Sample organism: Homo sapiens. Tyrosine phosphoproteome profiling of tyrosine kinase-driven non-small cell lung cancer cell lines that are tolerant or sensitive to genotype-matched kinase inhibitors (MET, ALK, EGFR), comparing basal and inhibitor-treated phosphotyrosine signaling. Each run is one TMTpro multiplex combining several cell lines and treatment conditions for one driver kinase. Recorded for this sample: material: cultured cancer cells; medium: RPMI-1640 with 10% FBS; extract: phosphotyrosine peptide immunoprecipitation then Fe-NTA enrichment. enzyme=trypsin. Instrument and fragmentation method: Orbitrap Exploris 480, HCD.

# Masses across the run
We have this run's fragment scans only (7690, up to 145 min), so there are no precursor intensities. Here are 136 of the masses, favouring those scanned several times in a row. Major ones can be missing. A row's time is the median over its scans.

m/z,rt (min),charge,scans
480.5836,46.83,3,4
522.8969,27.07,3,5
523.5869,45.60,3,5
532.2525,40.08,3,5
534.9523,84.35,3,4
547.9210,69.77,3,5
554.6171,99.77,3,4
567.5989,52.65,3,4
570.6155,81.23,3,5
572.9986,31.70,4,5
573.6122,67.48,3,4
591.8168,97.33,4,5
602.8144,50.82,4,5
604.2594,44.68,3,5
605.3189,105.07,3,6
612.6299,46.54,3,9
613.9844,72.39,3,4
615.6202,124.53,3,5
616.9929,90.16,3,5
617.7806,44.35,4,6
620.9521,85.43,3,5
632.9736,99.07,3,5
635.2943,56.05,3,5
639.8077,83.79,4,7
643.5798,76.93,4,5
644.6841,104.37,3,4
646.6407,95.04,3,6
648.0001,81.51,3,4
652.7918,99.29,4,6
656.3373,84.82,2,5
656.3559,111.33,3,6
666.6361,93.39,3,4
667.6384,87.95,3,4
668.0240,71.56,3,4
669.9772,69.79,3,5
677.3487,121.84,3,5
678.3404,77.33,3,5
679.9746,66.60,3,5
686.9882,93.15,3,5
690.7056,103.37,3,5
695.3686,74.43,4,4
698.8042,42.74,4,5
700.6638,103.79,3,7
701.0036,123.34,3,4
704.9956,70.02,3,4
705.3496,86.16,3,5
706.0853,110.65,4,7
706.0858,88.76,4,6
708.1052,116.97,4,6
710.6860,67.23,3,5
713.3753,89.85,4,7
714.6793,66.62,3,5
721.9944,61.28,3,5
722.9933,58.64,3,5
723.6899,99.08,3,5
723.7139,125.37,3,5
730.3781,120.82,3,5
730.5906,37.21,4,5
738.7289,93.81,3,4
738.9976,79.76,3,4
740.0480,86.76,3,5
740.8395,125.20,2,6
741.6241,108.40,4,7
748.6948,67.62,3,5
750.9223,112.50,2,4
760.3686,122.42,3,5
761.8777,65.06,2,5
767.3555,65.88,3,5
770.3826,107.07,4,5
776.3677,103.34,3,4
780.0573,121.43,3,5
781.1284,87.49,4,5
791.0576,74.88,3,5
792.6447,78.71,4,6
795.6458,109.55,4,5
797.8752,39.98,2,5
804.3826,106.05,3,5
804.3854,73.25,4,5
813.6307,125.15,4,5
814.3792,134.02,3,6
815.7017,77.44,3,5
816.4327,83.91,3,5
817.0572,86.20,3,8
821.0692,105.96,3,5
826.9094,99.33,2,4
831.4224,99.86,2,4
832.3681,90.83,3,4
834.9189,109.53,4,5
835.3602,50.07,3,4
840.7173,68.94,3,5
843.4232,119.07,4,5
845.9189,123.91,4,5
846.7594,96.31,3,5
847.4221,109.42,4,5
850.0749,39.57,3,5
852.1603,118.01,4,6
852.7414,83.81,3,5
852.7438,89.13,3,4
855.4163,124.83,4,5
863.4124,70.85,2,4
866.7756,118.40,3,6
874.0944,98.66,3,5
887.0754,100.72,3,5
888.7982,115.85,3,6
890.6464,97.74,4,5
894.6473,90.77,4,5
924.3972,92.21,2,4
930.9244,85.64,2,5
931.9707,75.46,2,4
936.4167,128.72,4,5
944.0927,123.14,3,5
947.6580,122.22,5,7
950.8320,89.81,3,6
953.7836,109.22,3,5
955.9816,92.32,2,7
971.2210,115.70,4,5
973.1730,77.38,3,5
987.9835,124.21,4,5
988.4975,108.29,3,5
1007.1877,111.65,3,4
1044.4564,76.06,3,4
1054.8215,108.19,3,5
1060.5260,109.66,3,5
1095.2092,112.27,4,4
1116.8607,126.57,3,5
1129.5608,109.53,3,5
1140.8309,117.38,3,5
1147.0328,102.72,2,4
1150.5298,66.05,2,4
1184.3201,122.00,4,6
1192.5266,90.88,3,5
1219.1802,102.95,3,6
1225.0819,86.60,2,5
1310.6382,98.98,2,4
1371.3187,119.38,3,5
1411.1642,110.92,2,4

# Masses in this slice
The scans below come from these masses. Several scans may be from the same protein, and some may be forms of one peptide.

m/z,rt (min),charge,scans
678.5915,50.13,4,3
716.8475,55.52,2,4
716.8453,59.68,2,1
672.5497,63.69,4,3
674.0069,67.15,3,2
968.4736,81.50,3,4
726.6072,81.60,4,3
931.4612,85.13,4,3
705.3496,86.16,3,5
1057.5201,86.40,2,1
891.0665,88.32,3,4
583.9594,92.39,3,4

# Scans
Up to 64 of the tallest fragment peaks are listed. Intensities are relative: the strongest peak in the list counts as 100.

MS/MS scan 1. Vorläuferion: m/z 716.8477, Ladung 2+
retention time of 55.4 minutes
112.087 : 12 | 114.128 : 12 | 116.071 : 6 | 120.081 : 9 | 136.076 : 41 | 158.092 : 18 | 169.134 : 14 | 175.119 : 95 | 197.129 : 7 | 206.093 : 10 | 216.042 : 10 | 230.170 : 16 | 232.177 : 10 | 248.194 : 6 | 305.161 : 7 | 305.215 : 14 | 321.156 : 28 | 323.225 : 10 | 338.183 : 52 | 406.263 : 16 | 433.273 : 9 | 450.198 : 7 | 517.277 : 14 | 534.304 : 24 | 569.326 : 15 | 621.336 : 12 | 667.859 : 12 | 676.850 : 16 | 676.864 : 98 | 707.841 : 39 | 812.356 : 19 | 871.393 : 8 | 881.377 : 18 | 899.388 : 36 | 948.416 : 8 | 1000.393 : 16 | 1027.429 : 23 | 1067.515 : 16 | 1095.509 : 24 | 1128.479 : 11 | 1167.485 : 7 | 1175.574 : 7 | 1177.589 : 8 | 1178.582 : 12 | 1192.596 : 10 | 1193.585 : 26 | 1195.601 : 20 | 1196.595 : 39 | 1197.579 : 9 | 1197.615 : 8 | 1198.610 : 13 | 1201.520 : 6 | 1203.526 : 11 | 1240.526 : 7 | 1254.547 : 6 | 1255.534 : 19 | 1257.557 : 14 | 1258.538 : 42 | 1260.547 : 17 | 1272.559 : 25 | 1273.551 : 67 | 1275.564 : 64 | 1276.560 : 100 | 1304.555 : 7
Possible sequences:
#1 (tmtpro)-TYY(ph)SPVYR - high
Source protein: Plakophilin-4 (PKP4, Q99569)
Peak labels: y1 = 175.12; y2 = 338.18; y4 = 534.30; y5 = 621.34; y7 = 1027.43; b1 = 406.26; b2 = 569.33; b3 = 812.36; b4 = 899.39; b6 = 1095.51; y1-NH3 = 158.09; y2-NH3 = 321.16; y4-NH3 = 517.28; b4-H2O = 881.38; a4 = 871.39; a6 = 1067.52; prec-H3PO4++ = 667.86; prec-H2O++ = 707.84; imm. R-NH3 = 112.09; imm. Y = 136.08; imm. Y(ph) = 216.04; whole tag = 305.22

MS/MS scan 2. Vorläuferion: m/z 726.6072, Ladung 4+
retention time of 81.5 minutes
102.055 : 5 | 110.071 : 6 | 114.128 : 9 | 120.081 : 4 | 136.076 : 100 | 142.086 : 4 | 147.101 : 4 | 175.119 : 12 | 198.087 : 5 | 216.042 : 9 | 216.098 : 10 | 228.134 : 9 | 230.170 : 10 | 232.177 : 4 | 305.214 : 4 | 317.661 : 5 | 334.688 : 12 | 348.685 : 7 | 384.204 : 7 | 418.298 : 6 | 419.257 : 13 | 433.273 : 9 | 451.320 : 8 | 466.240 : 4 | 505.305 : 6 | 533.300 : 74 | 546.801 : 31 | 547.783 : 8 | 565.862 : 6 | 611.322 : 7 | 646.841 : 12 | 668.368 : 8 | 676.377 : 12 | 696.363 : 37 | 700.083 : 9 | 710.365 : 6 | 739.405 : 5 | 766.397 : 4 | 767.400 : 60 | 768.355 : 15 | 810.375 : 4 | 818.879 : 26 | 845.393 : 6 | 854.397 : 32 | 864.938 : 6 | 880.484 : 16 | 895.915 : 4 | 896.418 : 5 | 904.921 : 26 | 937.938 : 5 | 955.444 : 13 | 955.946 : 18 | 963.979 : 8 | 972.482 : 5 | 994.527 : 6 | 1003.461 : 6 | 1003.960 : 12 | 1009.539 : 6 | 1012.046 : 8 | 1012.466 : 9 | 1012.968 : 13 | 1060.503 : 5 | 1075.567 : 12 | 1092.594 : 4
Possible sequences:
#1 (tmtpro)-NNYALNTTATY(ph)AEPYRPIQYR - very high
Source protein: Plakophilin-4 (PKP4, Q99569)
Peak labels: y1 = 175.12; y3 = 466.24; y5 = 676.38; y8 = 1092.59; y8++ = 546.80; y9++ = 611.32; y10++ = 646.84; y11++ = 768.36; y12++ = 818.88; y13++ = 854.40; y14++ = 904.92; y15++ = 955.44; y16++ = 1012.47; b1 = 419.26; b2 = 533.30; b3 = 696.36; b4 = 767.40; b5 = 880.48; b6 = 994.53; y8-NH3 = 1075.57; y13-H2O++ = 845.39; y14-H2O++ = 895.92; y16-H2O++ = 1003.46; y16-NH3++ = 1003.96; y17-NH3++ = 1060.50; a2 = 505.31; a3 = 668.37; a4 = 739.41; internal NT-H2O = 198.09; internal NT = 216.10; internal LN = 228.13; imm. E = 102.06; imm. Y = 136.08; imm. Y(ph) = 216.04; whole tag = 305.21; y14-H2O++ isotope = 896.42; y15++ isotope = 955.95; y16++ isotope = 1012.97

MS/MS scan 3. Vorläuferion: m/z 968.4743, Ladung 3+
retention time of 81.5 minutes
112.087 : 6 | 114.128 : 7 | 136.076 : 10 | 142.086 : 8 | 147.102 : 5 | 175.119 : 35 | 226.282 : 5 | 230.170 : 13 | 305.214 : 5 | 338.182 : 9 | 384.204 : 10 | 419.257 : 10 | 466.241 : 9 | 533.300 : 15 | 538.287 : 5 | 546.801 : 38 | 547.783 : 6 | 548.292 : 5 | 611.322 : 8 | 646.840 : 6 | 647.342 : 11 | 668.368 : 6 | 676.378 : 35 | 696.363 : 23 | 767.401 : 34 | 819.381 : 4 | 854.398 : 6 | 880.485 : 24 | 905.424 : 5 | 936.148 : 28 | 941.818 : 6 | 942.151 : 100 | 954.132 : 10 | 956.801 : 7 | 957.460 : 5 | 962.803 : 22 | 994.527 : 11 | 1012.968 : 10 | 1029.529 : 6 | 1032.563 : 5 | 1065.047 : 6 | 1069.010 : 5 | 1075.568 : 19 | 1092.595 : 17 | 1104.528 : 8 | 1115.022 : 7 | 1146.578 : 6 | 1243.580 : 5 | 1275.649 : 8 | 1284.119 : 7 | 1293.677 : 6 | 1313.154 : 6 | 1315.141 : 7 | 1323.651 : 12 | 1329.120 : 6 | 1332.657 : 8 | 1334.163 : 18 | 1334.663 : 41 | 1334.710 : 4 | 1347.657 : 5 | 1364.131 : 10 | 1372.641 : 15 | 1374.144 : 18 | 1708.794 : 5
Same neutral mass as scan 2, in a different charge state and at about the same time. The peaks in common include scan 2's y1, y3, y5, y8, y8++, y9++, y10++ and y13++.
Possible sequences:
#1 (tmtpro)-NNYALNTTATY(ph)AEPYRPIQYR - high
#2 (tmtpro)-NNYALNTTAT(ph)YAEPYRPIQYR - very low
Too few site-determining ions to place the modification firmly.
Source protein: Plakophilin-4 (PKP4, Q99569)
Peak labels (first sequence): y1 = 175.12; y2 = 338.18; y3 = 466.24; y5 = 676.38; y8 = 1092.60; y8++ = 546.80; y9++ = 611.32; y10++ = 646.84; y13++ = 854.40; y17++ = 1069.01; y18++ = 1104.53; b1 = 419.26; b2 = 533.30; b3 = 696.36; b4 = 767.40; b5 = 880.49; b6 = 994.53; y8-NH3 = 1075.57; y8-NH3++ = 538.29; y10-NH3 = 1275.65; a3 = 668.37; prec-NH3+++ = 962.80; imm. R-NH3 = 112.09; imm. Y = 136.08; whole tag = 305.21

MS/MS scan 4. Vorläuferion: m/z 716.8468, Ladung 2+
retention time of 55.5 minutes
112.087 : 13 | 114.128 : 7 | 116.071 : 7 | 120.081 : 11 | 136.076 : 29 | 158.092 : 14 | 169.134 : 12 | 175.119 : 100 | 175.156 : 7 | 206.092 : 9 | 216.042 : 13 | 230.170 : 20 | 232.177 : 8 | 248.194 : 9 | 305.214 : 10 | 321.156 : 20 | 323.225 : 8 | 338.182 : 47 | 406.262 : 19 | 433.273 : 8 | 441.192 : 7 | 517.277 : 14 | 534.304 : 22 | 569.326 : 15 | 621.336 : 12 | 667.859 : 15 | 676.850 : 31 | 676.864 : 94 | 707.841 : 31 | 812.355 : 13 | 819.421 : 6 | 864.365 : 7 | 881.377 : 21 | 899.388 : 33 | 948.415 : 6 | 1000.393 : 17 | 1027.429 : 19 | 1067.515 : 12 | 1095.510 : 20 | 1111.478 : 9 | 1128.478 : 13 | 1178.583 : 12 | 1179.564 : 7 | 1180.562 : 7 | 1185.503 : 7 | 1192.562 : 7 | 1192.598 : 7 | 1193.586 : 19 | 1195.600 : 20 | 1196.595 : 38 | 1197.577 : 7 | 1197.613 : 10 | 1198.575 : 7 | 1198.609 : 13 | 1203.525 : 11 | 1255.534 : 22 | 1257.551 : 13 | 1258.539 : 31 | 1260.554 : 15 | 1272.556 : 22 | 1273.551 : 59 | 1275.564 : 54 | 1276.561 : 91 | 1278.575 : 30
The same precursor as scan 1 and at about the same time. The peaks in common include scan 1's b3, b4, b6, y1, y2, y4, y5 and y7.
Possible sequences:
#1 (tmtpro)-TYY(ph)SPVYR - very high
Source protein: Plakophilin-4 (PKP4, Q99569)
Peak labels: y1 = 175.12; y2 = 338.18; y4 = 534.30; y5 = 621.34; y6 = 864.37; y7 = 1027.43; b1 = 406.26; b2 = 569.33; b3 = 812.36; b4 = 899.39; b6 = 1095.51; y1-NH3 = 158.09; y2-NH3 = 321.16; y4-NH3 = 517.28; b4-H2O = 881.38; a6 = 1067.52; prec-H3PO4++ = 667.86; prec-H2O++ = 707.84; imm. R-NH3 = 112.09; imm. Y = 136.08; imm. Y(ph) = 216.04; whole tag = 305.21

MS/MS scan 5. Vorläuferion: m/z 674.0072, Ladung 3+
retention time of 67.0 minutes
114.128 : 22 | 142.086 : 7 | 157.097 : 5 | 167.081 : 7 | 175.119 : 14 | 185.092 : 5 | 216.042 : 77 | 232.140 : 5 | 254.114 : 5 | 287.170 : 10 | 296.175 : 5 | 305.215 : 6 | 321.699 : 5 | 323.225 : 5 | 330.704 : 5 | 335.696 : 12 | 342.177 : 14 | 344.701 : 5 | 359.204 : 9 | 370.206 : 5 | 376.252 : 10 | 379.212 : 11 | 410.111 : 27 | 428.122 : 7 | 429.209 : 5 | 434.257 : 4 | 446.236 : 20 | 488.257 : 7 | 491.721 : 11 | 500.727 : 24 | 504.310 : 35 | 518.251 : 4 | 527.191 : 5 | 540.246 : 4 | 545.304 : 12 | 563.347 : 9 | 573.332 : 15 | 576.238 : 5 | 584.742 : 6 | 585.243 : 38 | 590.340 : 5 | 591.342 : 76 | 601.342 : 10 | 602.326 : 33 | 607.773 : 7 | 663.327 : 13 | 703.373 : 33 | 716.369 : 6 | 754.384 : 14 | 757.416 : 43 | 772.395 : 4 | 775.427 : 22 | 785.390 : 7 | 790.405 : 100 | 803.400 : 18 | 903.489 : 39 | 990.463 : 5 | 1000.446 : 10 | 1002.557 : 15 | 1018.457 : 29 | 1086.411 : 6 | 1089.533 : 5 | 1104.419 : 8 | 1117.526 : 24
Possible sequences:
#1 (tmtpro)-AQSPSY(ph)VISTGVSPSR - high
Source protein: Plakophilin-4 (PKP4, Q99569)
Peak labels: y1 = 175.12; y3 = 359.20; y4 = 446.24; y5 = 545.30; y6 = 602.33; y7 = 703.37; y8 = 790.41; y9 = 903.49; y10 = 1002.56; b1 = 376.25; b2 = 504.31; b3 = 591.34; b5 = 775.43; b6 = 1018.46; b7 = 1117.53; y3-NH3 = 342.18; y4-NH3 = 429.21; y8-H2O = 772.40; b3-H2O = 573.33; b5-H2O = 757.42; b6-H2O = 1000.45; a3 = 563.35; a6 = 990.46; a7 = 1089.53; internal GV = 157.10; internal SP-H2O = 167.08; internal SP = 185.09; internal PSY(ph)-H2O = 410.11; internal PSY(ph) = 428.12; internal PSY(ph)V = 527.19; imm. Y(ph) = 216.04; whole tag = 305.22

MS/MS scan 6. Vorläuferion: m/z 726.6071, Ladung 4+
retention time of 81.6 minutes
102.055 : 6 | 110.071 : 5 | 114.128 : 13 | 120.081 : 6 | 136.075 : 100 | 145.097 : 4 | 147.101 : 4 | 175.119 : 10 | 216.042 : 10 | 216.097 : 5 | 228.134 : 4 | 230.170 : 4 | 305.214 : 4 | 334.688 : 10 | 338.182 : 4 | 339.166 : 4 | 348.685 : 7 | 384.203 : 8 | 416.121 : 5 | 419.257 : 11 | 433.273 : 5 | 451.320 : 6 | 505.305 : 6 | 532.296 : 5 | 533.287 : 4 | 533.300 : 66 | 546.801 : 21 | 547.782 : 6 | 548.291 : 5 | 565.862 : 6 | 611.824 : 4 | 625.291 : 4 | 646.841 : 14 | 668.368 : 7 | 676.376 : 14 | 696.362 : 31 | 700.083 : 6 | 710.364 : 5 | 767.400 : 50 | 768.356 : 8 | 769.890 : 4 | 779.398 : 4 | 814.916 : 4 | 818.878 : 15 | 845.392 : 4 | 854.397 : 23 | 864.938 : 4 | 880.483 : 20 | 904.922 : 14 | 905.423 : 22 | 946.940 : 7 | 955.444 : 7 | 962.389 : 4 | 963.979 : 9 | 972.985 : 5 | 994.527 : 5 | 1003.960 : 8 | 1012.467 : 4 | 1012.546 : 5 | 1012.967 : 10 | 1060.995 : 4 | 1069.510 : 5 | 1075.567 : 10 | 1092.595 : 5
Same precursor as scan 2 and at about the same time. Shared peaks include scan 2's y8++, y10++, y11++, y12++, y13++, y14++, y15++ and y16++.
Possible sequences:
#1 (tmtpro)-NNYALNTTATY(ph)AEPYRPIQYR - very high
Source protein: Plakophilin-4 (PKP4, Q99569)
Peak labels: y1 = 175.12; y2 = 338.18; y5 = 676.38; y8 = 1092.60; y8++ = 546.80; y10++ = 646.84; y11++ = 768.36; y12++ = 818.88; y13++ = 854.40; y14++ = 904.92; y15++ = 955.44; y16++ = 1012.47; b1 = 419.26; b2 = 533.30; b3 = 696.36; b4 = 767.40; b5 = 880.48; b6 = 994.53; y8-NH3 = 1075.57; y13-H2O++ = 845.39; y16-NH3++ = 1003.96; a2 = 505.31; a3 = 668.37; internal NT = 216.10; internal LN = 228.13; internal ATY(ph) = 416.12; imm. E = 102.06; imm. Y = 136.08; imm. Y(ph) = 216.04; whole tag = 305.21; y14++ isotope = 905.42

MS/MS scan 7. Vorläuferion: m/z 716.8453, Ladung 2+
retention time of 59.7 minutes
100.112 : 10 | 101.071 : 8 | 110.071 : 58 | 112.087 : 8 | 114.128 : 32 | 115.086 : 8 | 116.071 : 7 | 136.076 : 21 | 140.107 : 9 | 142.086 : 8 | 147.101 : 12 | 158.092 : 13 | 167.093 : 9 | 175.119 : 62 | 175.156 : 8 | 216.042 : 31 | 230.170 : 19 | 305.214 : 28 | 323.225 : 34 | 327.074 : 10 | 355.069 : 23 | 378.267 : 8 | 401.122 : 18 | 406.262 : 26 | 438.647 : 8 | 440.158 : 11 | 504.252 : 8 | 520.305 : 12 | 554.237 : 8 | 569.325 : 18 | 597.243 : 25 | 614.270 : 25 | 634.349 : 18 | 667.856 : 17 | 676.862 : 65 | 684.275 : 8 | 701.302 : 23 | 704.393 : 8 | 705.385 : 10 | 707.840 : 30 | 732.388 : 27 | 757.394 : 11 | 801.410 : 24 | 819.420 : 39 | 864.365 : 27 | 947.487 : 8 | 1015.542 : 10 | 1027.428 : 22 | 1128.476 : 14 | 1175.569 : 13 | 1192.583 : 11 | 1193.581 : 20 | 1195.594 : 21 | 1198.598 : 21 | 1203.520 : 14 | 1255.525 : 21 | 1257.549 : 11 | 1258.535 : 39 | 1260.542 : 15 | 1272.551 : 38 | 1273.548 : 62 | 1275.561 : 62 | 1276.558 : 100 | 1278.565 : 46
The same precursor as scan 4, but 4 min later. A modification may sit on another residue here, which would move the fragments between the two sites. Shared peaks include that scan's b1, b2, y1, y6 and y7.
Possible sequences:
#1 (tmtpro)-TYYSPVY(ph)R - very high
Source protein: Plakophilin-4 (PKP4, Q99569)
Peak labels: y1 = 175.12; y4 = 614.27; y5 = 701.30; y6 = 864.37; y7 = 1027.43; b1 = 406.26; b2 = 569.33; b3 = 732.39; b4 = 819.42; b6 = 1015.54; y1-NH3 = 158.09; y2-NH3 = 401.12; y4-NH3 = 597.24; y5-NH3 = 684.28; b4-H2O = 801.41; a1 = 378.27; a3 = 704.39; prec-H3PO4++ = 667.86; prec-H2O++ = 707.84; internal PVY(ph) = 440.16; imm. R-NH3 = 112.09; imm. Y = 136.08; imm. Y(ph) = 216.04; whole tag = 305.21

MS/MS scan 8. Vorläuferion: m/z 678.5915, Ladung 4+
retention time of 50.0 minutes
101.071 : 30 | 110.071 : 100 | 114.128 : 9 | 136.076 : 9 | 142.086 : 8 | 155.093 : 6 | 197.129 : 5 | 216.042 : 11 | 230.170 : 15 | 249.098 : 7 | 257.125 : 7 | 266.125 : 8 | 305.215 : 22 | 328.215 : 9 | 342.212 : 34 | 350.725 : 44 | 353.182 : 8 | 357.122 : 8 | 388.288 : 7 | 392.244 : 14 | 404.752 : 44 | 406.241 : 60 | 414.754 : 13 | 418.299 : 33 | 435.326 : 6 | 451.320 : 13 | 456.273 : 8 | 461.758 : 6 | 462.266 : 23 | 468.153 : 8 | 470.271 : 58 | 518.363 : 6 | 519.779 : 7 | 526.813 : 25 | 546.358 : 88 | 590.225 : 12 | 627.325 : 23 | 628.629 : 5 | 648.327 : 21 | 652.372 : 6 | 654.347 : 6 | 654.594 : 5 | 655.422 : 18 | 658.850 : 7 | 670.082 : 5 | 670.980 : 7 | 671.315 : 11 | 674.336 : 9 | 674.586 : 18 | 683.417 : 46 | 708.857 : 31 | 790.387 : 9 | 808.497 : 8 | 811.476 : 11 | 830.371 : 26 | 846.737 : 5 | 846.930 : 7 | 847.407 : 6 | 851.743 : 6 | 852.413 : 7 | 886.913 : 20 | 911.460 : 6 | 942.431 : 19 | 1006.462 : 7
Possible sequences:
#1 (tmtpro)-LQHQQLY(ph)YSQDDSNRK(tmtpro) - very high
Source protein: Plakophilin-4 (PKP4, Q99569)
Peak labels: y1 = 451.32; y4 = 808.50; y4++ = 404.75; y5++ = 462.27; y6++ = 519.78; y8++ = 627.33; y9++ = 708.86; y10++ = 830.37; y11++ = 886.91; b1 = 418.30; b2 = 546.36; b3 = 683.42; b3++ = 342.21; b4 = 811.48; b4++ = 406.24; b5++ = 470.27; b6++ = 526.81; b7++ = 648.33; y12-NH3++ = 942.43; y13-NH3++ = 1006.46; b5-NH3++ = 461.76; a2 = 518.36; a3 = 655.42; prec-NH3++++ = 674.34; internal QQ = 257.13; internal QH = 266.13; internal LY(ph) = 357.12; imm. Q = 101.07; imm. H = 110.07; imm. Y = 136.08; imm. Y(ph) = 216.04; whole tag = 305.22; prec-NH3++++ isotope = 674.59

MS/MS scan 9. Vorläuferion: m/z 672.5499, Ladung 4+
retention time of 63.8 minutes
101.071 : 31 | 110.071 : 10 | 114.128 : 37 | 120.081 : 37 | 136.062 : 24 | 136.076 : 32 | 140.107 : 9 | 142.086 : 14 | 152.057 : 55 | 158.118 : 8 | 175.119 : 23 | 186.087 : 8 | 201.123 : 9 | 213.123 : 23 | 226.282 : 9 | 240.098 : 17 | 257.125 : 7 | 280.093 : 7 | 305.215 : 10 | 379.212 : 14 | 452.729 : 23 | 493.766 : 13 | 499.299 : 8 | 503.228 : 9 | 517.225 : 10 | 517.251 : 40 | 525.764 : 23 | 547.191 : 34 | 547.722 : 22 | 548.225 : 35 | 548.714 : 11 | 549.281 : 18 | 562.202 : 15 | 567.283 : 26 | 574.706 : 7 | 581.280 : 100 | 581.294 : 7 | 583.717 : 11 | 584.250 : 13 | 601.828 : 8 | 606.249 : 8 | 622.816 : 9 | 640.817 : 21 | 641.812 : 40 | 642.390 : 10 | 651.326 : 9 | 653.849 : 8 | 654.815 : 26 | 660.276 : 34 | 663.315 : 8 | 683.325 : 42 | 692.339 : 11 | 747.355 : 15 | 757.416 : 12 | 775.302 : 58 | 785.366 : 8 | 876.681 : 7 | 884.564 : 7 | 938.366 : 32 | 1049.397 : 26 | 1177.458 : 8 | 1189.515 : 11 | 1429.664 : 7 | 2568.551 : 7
Possible sequences:
#1 (tmtpro)-TVHDM(ox)EQFGQQQYDIY(ph)ER - very high
Source protein: Plakophilin-4 (PKP4, Q99569)
Peak labels: y1 = 175.12; y3 = 547.19; y4 = 660.28; y5 = 775.30; y6 = 938.37; b3 = 642.39; b4 = 757.42; b4++ = 379.21; b5++ = 452.73; b6++ = 517.25; b7++ = 581.28; b8++ = 654.82; b9++ = 683.33; b10++ = 747.36; y7-NH3 = 1049.40; y8-NH3 = 1177.46; internal GQ = 186.09; internal QQ = 257.13; imm. Q = 101.07; imm. H = 110.07; imm. F = 120.08; imm. Y = 136.08; whole tag = 305.22

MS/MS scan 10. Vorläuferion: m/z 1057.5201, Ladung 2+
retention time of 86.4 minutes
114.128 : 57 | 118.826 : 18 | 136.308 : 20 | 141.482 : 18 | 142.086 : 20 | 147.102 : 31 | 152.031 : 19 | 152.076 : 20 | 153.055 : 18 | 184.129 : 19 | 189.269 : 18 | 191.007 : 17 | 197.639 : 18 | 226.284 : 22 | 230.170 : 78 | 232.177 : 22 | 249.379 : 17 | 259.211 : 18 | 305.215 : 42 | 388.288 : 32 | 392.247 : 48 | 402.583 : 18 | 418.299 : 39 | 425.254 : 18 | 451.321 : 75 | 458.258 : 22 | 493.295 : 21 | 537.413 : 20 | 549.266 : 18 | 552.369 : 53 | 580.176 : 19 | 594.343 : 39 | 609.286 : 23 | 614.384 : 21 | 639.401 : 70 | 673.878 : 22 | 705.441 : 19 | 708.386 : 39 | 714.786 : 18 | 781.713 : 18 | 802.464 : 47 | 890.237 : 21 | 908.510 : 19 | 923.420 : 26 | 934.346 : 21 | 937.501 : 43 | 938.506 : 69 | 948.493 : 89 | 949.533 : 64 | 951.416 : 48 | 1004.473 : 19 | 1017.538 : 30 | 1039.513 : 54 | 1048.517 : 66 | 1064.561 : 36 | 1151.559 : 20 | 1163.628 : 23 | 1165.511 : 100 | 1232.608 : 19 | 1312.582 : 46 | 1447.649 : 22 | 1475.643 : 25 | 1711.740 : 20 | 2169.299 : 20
Possible sequences:
#1 (tmtpro)-STTNY(ph)VDFYSTK(tmtpro) - very high
Source protein: Plakophilin-4 (PKP4, Q99569)
Peak labels: y1 = 451.32; y2 = 552.37; y3 = 639.40; y4 = 802.46; y5 = 949.53; y6 = 1064.56; y7 = 1163.63; b1 = 392.25; b2 = 493.30; b3 = 594.34; b4 = 708.39; b5 = 951.42; b7 = 1165.51; b8 = 1312.58; b9 = 1475.64; a5 = 923.42; a9 = 1447.65; prec-H2O++ = 1048.52; whole tag = 305.22

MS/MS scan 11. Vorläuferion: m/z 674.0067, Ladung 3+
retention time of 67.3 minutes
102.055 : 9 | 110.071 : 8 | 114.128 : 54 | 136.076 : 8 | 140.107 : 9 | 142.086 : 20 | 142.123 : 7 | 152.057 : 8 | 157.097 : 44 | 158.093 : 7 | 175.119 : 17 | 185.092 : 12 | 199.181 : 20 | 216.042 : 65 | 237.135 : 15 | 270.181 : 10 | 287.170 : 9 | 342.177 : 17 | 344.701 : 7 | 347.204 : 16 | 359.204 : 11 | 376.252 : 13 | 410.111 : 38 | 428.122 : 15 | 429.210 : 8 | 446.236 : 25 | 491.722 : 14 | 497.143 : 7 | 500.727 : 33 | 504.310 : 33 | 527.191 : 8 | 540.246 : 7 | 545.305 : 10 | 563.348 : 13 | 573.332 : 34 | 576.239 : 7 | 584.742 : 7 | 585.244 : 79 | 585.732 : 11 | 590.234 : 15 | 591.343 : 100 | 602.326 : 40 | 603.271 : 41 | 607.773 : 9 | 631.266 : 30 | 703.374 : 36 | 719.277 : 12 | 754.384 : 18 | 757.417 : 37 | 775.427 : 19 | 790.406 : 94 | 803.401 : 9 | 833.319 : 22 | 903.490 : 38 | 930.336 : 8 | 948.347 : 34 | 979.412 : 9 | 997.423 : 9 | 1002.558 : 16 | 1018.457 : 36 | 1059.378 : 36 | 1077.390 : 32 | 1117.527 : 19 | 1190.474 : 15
Same precursor as scan 5 and at about the same time. Recurring here: that scan's y3, y4, y5, y6, y7, y8, y9 and y10.
Possible sequences:
#1 (tmtpro)-AQSPSY(ph)VISTGVSPSR - very high
Source protein: Plakophilin-4 (PKP4, Q99569)
Peak labels: y1 = 175.12; y3 = 359.20; y4 = 446.24; y5 = 545.31; y6 = 602.33; y7 = 703.37; y8 = 790.41; y9 = 903.49; y10 = 1002.56; b1 = 376.25; b2 = 504.31; b3 = 591.34; b5 = 775.43; b6 = 1018.46; b7 = 1117.53; y1-NH3 = 158.09; y3-NH3 = 342.18; y4-NH3 = 429.21; b3-H2O = 573.33; b5-H2O = 757.42; a3 = 563.35; internal GV = 157.10; internal SP = 185.09; internal PSY(ph)-H2O = 410.11; internal PSY(ph) = 428.12; internal PSY(ph)V = 527.19; imm. Y = 136.08; imm. Y(ph) = 216.04

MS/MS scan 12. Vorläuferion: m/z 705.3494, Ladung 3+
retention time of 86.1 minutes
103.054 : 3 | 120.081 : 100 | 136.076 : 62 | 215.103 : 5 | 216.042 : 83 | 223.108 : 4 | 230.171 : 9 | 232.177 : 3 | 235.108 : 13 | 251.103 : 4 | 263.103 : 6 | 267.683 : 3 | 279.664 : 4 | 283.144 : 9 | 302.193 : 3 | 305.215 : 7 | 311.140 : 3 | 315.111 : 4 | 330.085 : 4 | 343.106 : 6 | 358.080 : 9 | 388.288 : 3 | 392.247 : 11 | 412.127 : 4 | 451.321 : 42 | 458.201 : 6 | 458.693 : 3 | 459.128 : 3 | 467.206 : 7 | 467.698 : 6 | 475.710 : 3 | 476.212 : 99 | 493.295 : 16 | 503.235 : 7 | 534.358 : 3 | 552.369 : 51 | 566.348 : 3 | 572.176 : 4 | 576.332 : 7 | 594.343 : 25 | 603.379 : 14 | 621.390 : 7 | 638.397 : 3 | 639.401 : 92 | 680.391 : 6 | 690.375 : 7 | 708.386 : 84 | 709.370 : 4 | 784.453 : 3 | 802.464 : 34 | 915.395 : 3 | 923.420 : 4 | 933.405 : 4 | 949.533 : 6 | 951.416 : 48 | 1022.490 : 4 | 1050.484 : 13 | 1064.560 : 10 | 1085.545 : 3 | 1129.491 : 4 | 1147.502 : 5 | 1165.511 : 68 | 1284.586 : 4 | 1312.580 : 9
The same neutral mass as scan 10, in a different charge state and at about the same time. Recurring here: scan 10's b7, b8, y1, y2, y3, y4, y5 and y6.
Possible sequences:
#1 (tmtpro)-STTNY(ph)VDFYSTK(tmtpro) - very high
Source protein: Plakophilin-4 (PKP4, Q99569)
Peak labels: y1 = 451.32; y2 = 552.37; y3 = 639.40; y4 = 802.46; y5 = 949.53; y6 = 1064.56; b1 = 392.25; b2 = 493.30; b3 = 594.34; b4 = 708.39; b5 = 951.42; b6 = 1050.48; b7 = 1165.51; b8 = 1312.58; y2-H2O = 534.36; y2-H2O++ = 267.68; y3-H2O = 621.39; y4-H2O = 784.45; b3-H2O = 576.33; b4-H2O = 690.38; b5-H2O = 933.41; b7-H2O = 1147.50; a3 = 566.35; a4 = 680.39; a5 = 923.42; a6 = 1022.49; a8 = 1284.59; internal VD = 215.10; internal YS-CO = 223.11; internal DF-CO = 235.11; internal YS = 251.10; internal DF = 263.10; internal FY-CO = 283.14; internal FY = 311.14; internal Y(ph)V-CO = 315.11; internal NY(ph)-CO = 330.09; internal Y(ph)V = 343.11; internal NY(ph) = 358.08; internal TNY(ph) = 459.13; internal NY(ph)VD = 572.18; imm. F = 120.08; imm. Y = 136.08; imm. Y(ph) = 216.04; whole tag = 305.22

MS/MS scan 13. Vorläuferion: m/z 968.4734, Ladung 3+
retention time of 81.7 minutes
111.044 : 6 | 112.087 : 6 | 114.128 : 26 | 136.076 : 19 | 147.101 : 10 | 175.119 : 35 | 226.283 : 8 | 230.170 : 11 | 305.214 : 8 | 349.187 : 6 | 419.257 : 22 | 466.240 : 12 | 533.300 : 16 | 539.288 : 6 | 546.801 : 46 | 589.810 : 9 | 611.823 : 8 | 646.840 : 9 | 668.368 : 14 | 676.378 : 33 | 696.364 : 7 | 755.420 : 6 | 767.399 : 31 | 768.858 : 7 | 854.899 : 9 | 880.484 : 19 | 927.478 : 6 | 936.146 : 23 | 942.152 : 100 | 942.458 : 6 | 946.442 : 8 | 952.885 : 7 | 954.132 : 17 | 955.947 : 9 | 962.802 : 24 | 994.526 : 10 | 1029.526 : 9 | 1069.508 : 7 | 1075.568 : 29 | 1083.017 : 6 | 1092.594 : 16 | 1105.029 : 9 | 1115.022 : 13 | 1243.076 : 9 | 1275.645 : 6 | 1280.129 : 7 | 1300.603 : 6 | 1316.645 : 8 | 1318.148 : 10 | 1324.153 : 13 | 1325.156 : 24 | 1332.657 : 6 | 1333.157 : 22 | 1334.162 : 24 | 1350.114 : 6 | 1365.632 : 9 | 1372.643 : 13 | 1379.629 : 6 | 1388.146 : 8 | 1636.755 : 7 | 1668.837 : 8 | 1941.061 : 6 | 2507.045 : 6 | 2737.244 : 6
Possible sequences:
#1 (tmtpro)-NNYALNT(ph)TATYAEPYRPIQYR - low
#2 (tmtpro)-NNYALNTTATY(ph)AEPYRPIQYR - very low
#3 (tmtpro)-NNYALNTT(ph)ATYAEPYRPIQYR - very low
Too few site-determining ions to place the modification firmly.
Source protein: Plakophilin-4 (PKP4, Q99569)
Peak labels (first sequence): y1 = 175.12; y3 = 466.24; y5 = 676.38; y8 = 1092.59; y8++ = 546.80; y10++ = 646.84; y20++ = 1243.08; b1 = 419.26; b2 = 533.30; b3 = 696.36; b4 = 767.40; b5 = 880.48; b6 = 994.53; y8-NH3 = 1075.57; y10-NH3 = 1275.65; y15-H2O++ = 946.44; a3 = 668.37; prec-NH3+++ = 962.80; internal PYRPIQ = 755.42; imm. R-NH3 = 112.09; imm. Y = 136.08; whole tag = 305.21

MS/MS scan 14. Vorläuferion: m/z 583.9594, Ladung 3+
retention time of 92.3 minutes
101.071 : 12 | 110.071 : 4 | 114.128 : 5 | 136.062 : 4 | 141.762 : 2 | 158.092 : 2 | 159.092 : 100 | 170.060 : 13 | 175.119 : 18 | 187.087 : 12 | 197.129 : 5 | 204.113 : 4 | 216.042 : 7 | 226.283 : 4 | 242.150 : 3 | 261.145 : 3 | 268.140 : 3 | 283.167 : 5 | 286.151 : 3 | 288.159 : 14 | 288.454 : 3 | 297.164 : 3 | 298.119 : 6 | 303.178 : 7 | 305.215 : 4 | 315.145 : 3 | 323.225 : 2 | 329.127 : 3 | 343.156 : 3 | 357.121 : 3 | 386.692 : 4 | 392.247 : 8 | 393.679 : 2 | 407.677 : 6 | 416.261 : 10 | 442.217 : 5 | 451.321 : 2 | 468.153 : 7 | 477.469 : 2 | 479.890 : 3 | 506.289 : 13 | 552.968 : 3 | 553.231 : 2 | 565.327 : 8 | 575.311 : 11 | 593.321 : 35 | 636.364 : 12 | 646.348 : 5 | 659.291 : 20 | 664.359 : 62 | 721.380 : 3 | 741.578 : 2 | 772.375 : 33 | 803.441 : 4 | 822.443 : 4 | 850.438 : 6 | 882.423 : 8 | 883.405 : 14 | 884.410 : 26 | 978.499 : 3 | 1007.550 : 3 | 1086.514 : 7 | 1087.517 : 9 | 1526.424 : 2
Possible sequences:
#1 (tmtpro)-SNSAWQIY(ph)LQR - very high
Source protein: Misshapen-like kinase 1 (MINK1, Q8N4C8)
Peak labels: y1 = 175.12; y2 = 303.18; y3 = 416.26; y4 = 659.29; y5 = 772.38; y5++ = 386.69; y7 = 1086.51; b1 = 392.25; b2 = 506.29; b3 = 593.32; b4 = 664.36; b5 = 850.44; b6 = 978.50; y1-NH3 = 158.09; y2-NH3 = 286.15; y6-NH3 = 883.41; b3-H2O = 575.31; b4-H2O = 646.35; a3 = 565.33; a4 = 636.36; a5 = 822.44; internal QI = 242.15; internal WQ = 315.15; internal IY(ph)-CO = 329.13; internal IY(ph) = 357.12; imm. Q = 101.07; imm. W = 159.09; imm. Y(ph) = 216.04; whole tag = 305.22; y7 isotope = 1087.52

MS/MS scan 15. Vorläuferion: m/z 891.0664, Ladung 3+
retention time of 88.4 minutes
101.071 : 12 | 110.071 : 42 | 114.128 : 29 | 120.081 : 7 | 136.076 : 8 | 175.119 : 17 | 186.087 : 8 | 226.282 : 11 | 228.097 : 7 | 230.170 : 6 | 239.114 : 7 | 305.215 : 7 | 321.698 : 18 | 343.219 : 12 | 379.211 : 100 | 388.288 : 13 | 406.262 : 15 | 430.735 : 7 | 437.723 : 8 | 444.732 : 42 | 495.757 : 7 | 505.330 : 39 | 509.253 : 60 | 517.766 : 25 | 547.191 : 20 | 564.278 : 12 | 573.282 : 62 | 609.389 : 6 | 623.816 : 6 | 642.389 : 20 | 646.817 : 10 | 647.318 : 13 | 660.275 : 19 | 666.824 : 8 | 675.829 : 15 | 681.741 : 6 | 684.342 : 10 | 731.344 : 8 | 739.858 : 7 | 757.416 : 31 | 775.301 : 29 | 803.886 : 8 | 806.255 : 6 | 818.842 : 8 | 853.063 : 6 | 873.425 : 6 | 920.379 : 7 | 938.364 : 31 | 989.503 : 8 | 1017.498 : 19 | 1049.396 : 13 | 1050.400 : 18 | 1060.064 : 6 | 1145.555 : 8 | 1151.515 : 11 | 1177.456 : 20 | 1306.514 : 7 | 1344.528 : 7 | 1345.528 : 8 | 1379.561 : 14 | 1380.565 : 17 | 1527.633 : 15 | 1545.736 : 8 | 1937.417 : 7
Relative to scan 9, this peptide measures about 15.99 Da lighter. Shared peaks include that scan's b3, b4, b4++, y1, y3, y4, y5 and y6. Moved by the same mass, divided by the ion's charge: that scan's b5++ to 444.73, b6++ to 509.25, b7++ to 573.28, b8++ to 646.82.
Possible sequences:
#1 (tmtpro)-TVHDMEQFGQQQYDIY(ph)ER - very high
Source protein: Plakophilin-4 (PKP4, Q99569)
Peak labels: y1 = 175.12; y3 = 547.19; y4 = 660.28; y5 = 775.30; y6 = 938.36; y10 = 1379.56; b1 = 406.26; b2 = 505.33; b3 = 642.39; b3++ = 321.70; b4 = 757.42; b4++ = 379.21; b5++ = 444.73; b6 = 1017.50; b6++ = 509.25; b7 = 1145.56; b7++ = 573.28; b8++ = 646.82; y7-NH3 = 1049.40; y8-NH3 = 1177.46; y12-H2O++ = 818.84; b7-H2O++ = 564.28; a6 = 989.50; internal GQ = 186.09; imm. Q = 101.07; imm. H = 110.07; imm. F = 120.08; imm. Y = 136.08; whole tag = 305.22; b8++ isotope = 647.32; y10 isotope = 1380.57

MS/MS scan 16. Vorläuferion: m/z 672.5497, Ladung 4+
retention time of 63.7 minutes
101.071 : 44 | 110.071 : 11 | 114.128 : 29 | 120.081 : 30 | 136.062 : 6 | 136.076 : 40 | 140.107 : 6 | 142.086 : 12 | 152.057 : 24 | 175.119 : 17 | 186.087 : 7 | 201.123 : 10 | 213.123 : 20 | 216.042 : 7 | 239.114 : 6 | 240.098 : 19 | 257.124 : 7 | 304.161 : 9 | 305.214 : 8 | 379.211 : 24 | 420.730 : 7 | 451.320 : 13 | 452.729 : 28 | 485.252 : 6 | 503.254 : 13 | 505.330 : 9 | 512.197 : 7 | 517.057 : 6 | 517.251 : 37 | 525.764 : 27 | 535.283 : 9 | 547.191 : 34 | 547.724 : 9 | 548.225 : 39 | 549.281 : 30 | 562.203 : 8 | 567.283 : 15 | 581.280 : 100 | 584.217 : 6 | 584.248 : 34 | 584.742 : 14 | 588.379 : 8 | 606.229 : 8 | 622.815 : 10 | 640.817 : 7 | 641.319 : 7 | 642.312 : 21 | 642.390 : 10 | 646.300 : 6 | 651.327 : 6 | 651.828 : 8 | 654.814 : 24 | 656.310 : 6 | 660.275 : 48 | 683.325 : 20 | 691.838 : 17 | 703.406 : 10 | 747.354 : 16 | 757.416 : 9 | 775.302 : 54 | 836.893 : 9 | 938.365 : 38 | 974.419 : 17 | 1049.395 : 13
Same precursor as scan 9 and at about the same time. Recurring here: that scan's b8++, b9++, b10++, y1, y3, y4, y5 and y6.
Possible sequences:
#1 (tmtpro)-TVHDM(ox)EQFGQQQYDIY(ph)ER - very high
Source protein: Plakophilin-4 (PKP4, Q99569)
Peak labels: y1 = 175.12; y2 = 304.16; y3 = 547.19; y4 = 660.28; y5 = 775.30; y6 = 938.37; b2 = 505.33; b3 = 642.39; b4 = 757.42; b4++ = 379.21; b5++ = 452.73; b6++ = 517.25; b7++ = 581.28; b8++ = 654.81; b9++ = 683.33; b10++ = 747.35; y7-NH3 = 1049.40; b8-NH3++ = 646.30; internal GQ = 186.09; internal QQ = 257.12; imm. Q = 101.07; imm. H = 110.07; imm. F = 120.08; imm. Y = 136.08; imm. Y(ph) = 216.04; whole tag = 305.21

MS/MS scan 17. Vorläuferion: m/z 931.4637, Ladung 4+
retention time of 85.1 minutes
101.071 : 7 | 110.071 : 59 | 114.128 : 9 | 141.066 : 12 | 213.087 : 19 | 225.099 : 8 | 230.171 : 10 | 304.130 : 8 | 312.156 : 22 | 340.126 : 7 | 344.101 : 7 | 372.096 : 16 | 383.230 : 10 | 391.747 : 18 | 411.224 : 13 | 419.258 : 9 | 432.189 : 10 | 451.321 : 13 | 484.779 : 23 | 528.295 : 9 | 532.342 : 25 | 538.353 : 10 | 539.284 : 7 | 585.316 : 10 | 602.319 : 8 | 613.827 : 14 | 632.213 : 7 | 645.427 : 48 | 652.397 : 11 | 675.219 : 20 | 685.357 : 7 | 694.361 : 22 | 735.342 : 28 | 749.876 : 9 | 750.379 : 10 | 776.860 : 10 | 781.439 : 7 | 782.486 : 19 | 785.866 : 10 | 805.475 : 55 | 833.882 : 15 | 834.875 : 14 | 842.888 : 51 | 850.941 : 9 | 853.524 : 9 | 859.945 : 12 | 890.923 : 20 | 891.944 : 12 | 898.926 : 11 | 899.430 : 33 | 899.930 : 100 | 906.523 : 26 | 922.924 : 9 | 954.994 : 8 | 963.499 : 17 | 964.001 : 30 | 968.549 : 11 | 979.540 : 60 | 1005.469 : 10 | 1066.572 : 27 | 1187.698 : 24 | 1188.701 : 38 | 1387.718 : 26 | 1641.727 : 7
Possible sequences:
#1 (tmtpro)-NLLHADSNGY(ph)TNLPDVVQPSHSPTENSK(tmtpro) - very high
Source protein: Misshapen-like kinase 1 (MINK1, Q8N4C8)
Peak labels: y1 = 451.32; y2 = 538.35; y3 = 652.40; y4 = 781.44; y6 = 979.54; y7 = 1066.57; y8++ = 602.32; y10 = 1387.72; y10++ = 694.36; y15++ = 963.50; b1 = 419.26; b2 = 532.34; b3 = 645.43; b4 = 782.49; b4++ = 391.75; b5 = 853.52; b6 = 968.55; b6++ = 484.78; b7++ = 528.30; b8++ = 585.32; b9++ = 613.83; b10++ = 735.34; b11++ = 785.87; b12++ = 842.89; b13++ = 899.43; b15++ = 1005.47; y10-H2O++ = 685.36; y11-NH3++ = 749.88; y15-NH3++ = 954.99; b4-NH3++ = 383.23; b11-H2O++ = 776.86; b12-H2O++ = 833.88; b13-NH3++ = 890.92; internal PD = 213.09; internal SH = 225.10; internal PDV = 312.16; internal PDVV = 411.22; internal PDVVQ = 539.28; imm. Q = 101.07; imm. H = 110.07; y11-NH3++ isotope = 750.38; y15++ isotope = 964.00

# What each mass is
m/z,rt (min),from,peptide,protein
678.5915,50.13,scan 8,(tmtpro)-LQHQQLY(ph)YSQDDSNRK(tmtpro),PKP4
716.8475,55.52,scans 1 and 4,(tmtpro)-TYY(ph)SPVYR,PKP4
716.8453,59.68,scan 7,(tmtpro)-TYYSPVY(ph)R,PKP4
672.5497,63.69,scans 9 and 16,(tmtpro)-TVHDM(ox)EQFGQQQYDIY(ph)ER,PKP4
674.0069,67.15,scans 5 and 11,(tmtpro)-AQSPSY(ph)VISTGVSPSR,PKP4
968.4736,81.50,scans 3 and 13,(tmtpro)-NNYALNTTATY(ph)AEPYRPIQYR (site uncertain),PKP4
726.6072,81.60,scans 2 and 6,(tmtpro)-NNYALNTTATY(ph)AEPYRPIQYR,PKP4
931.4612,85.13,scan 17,(tmtpro)-NLLHADSNGY(ph)TNLPDVVQPSHSPTENSK(tmtpro),MINK1
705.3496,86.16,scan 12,(tmtpro)-STTNY(ph)VDFYSTK(tmtpro),PKP4
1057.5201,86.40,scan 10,(tmtpro)-STTNY(ph)VDFYSTK(tmtpro),PKP4
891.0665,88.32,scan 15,(tmtpro)-TVHDMEQFGQQQYDIY(ph)ER,PKP4
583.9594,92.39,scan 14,(tmtpro)-SNSAWQIY(ph)LQR,MINK1

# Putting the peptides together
- Scans 1, 2, 3, 4, 5, 6, 7, 8, 9, 10, 11, 12, 13, 15 and 16: 6 peptides of Plakophilin-4 (PKP4, Q99569). These scans cover residues 219-234, 357-374, 419-426, 468-488, 1109-1124 and 1164-1175 of its 1192 residues.
- Scans 14 and 17: 2 peptides of Misshapen-like kinase 1 (MINK1, Q8N4C8). These scans cover residues 699-709 and 897-924 of its 1332 residues.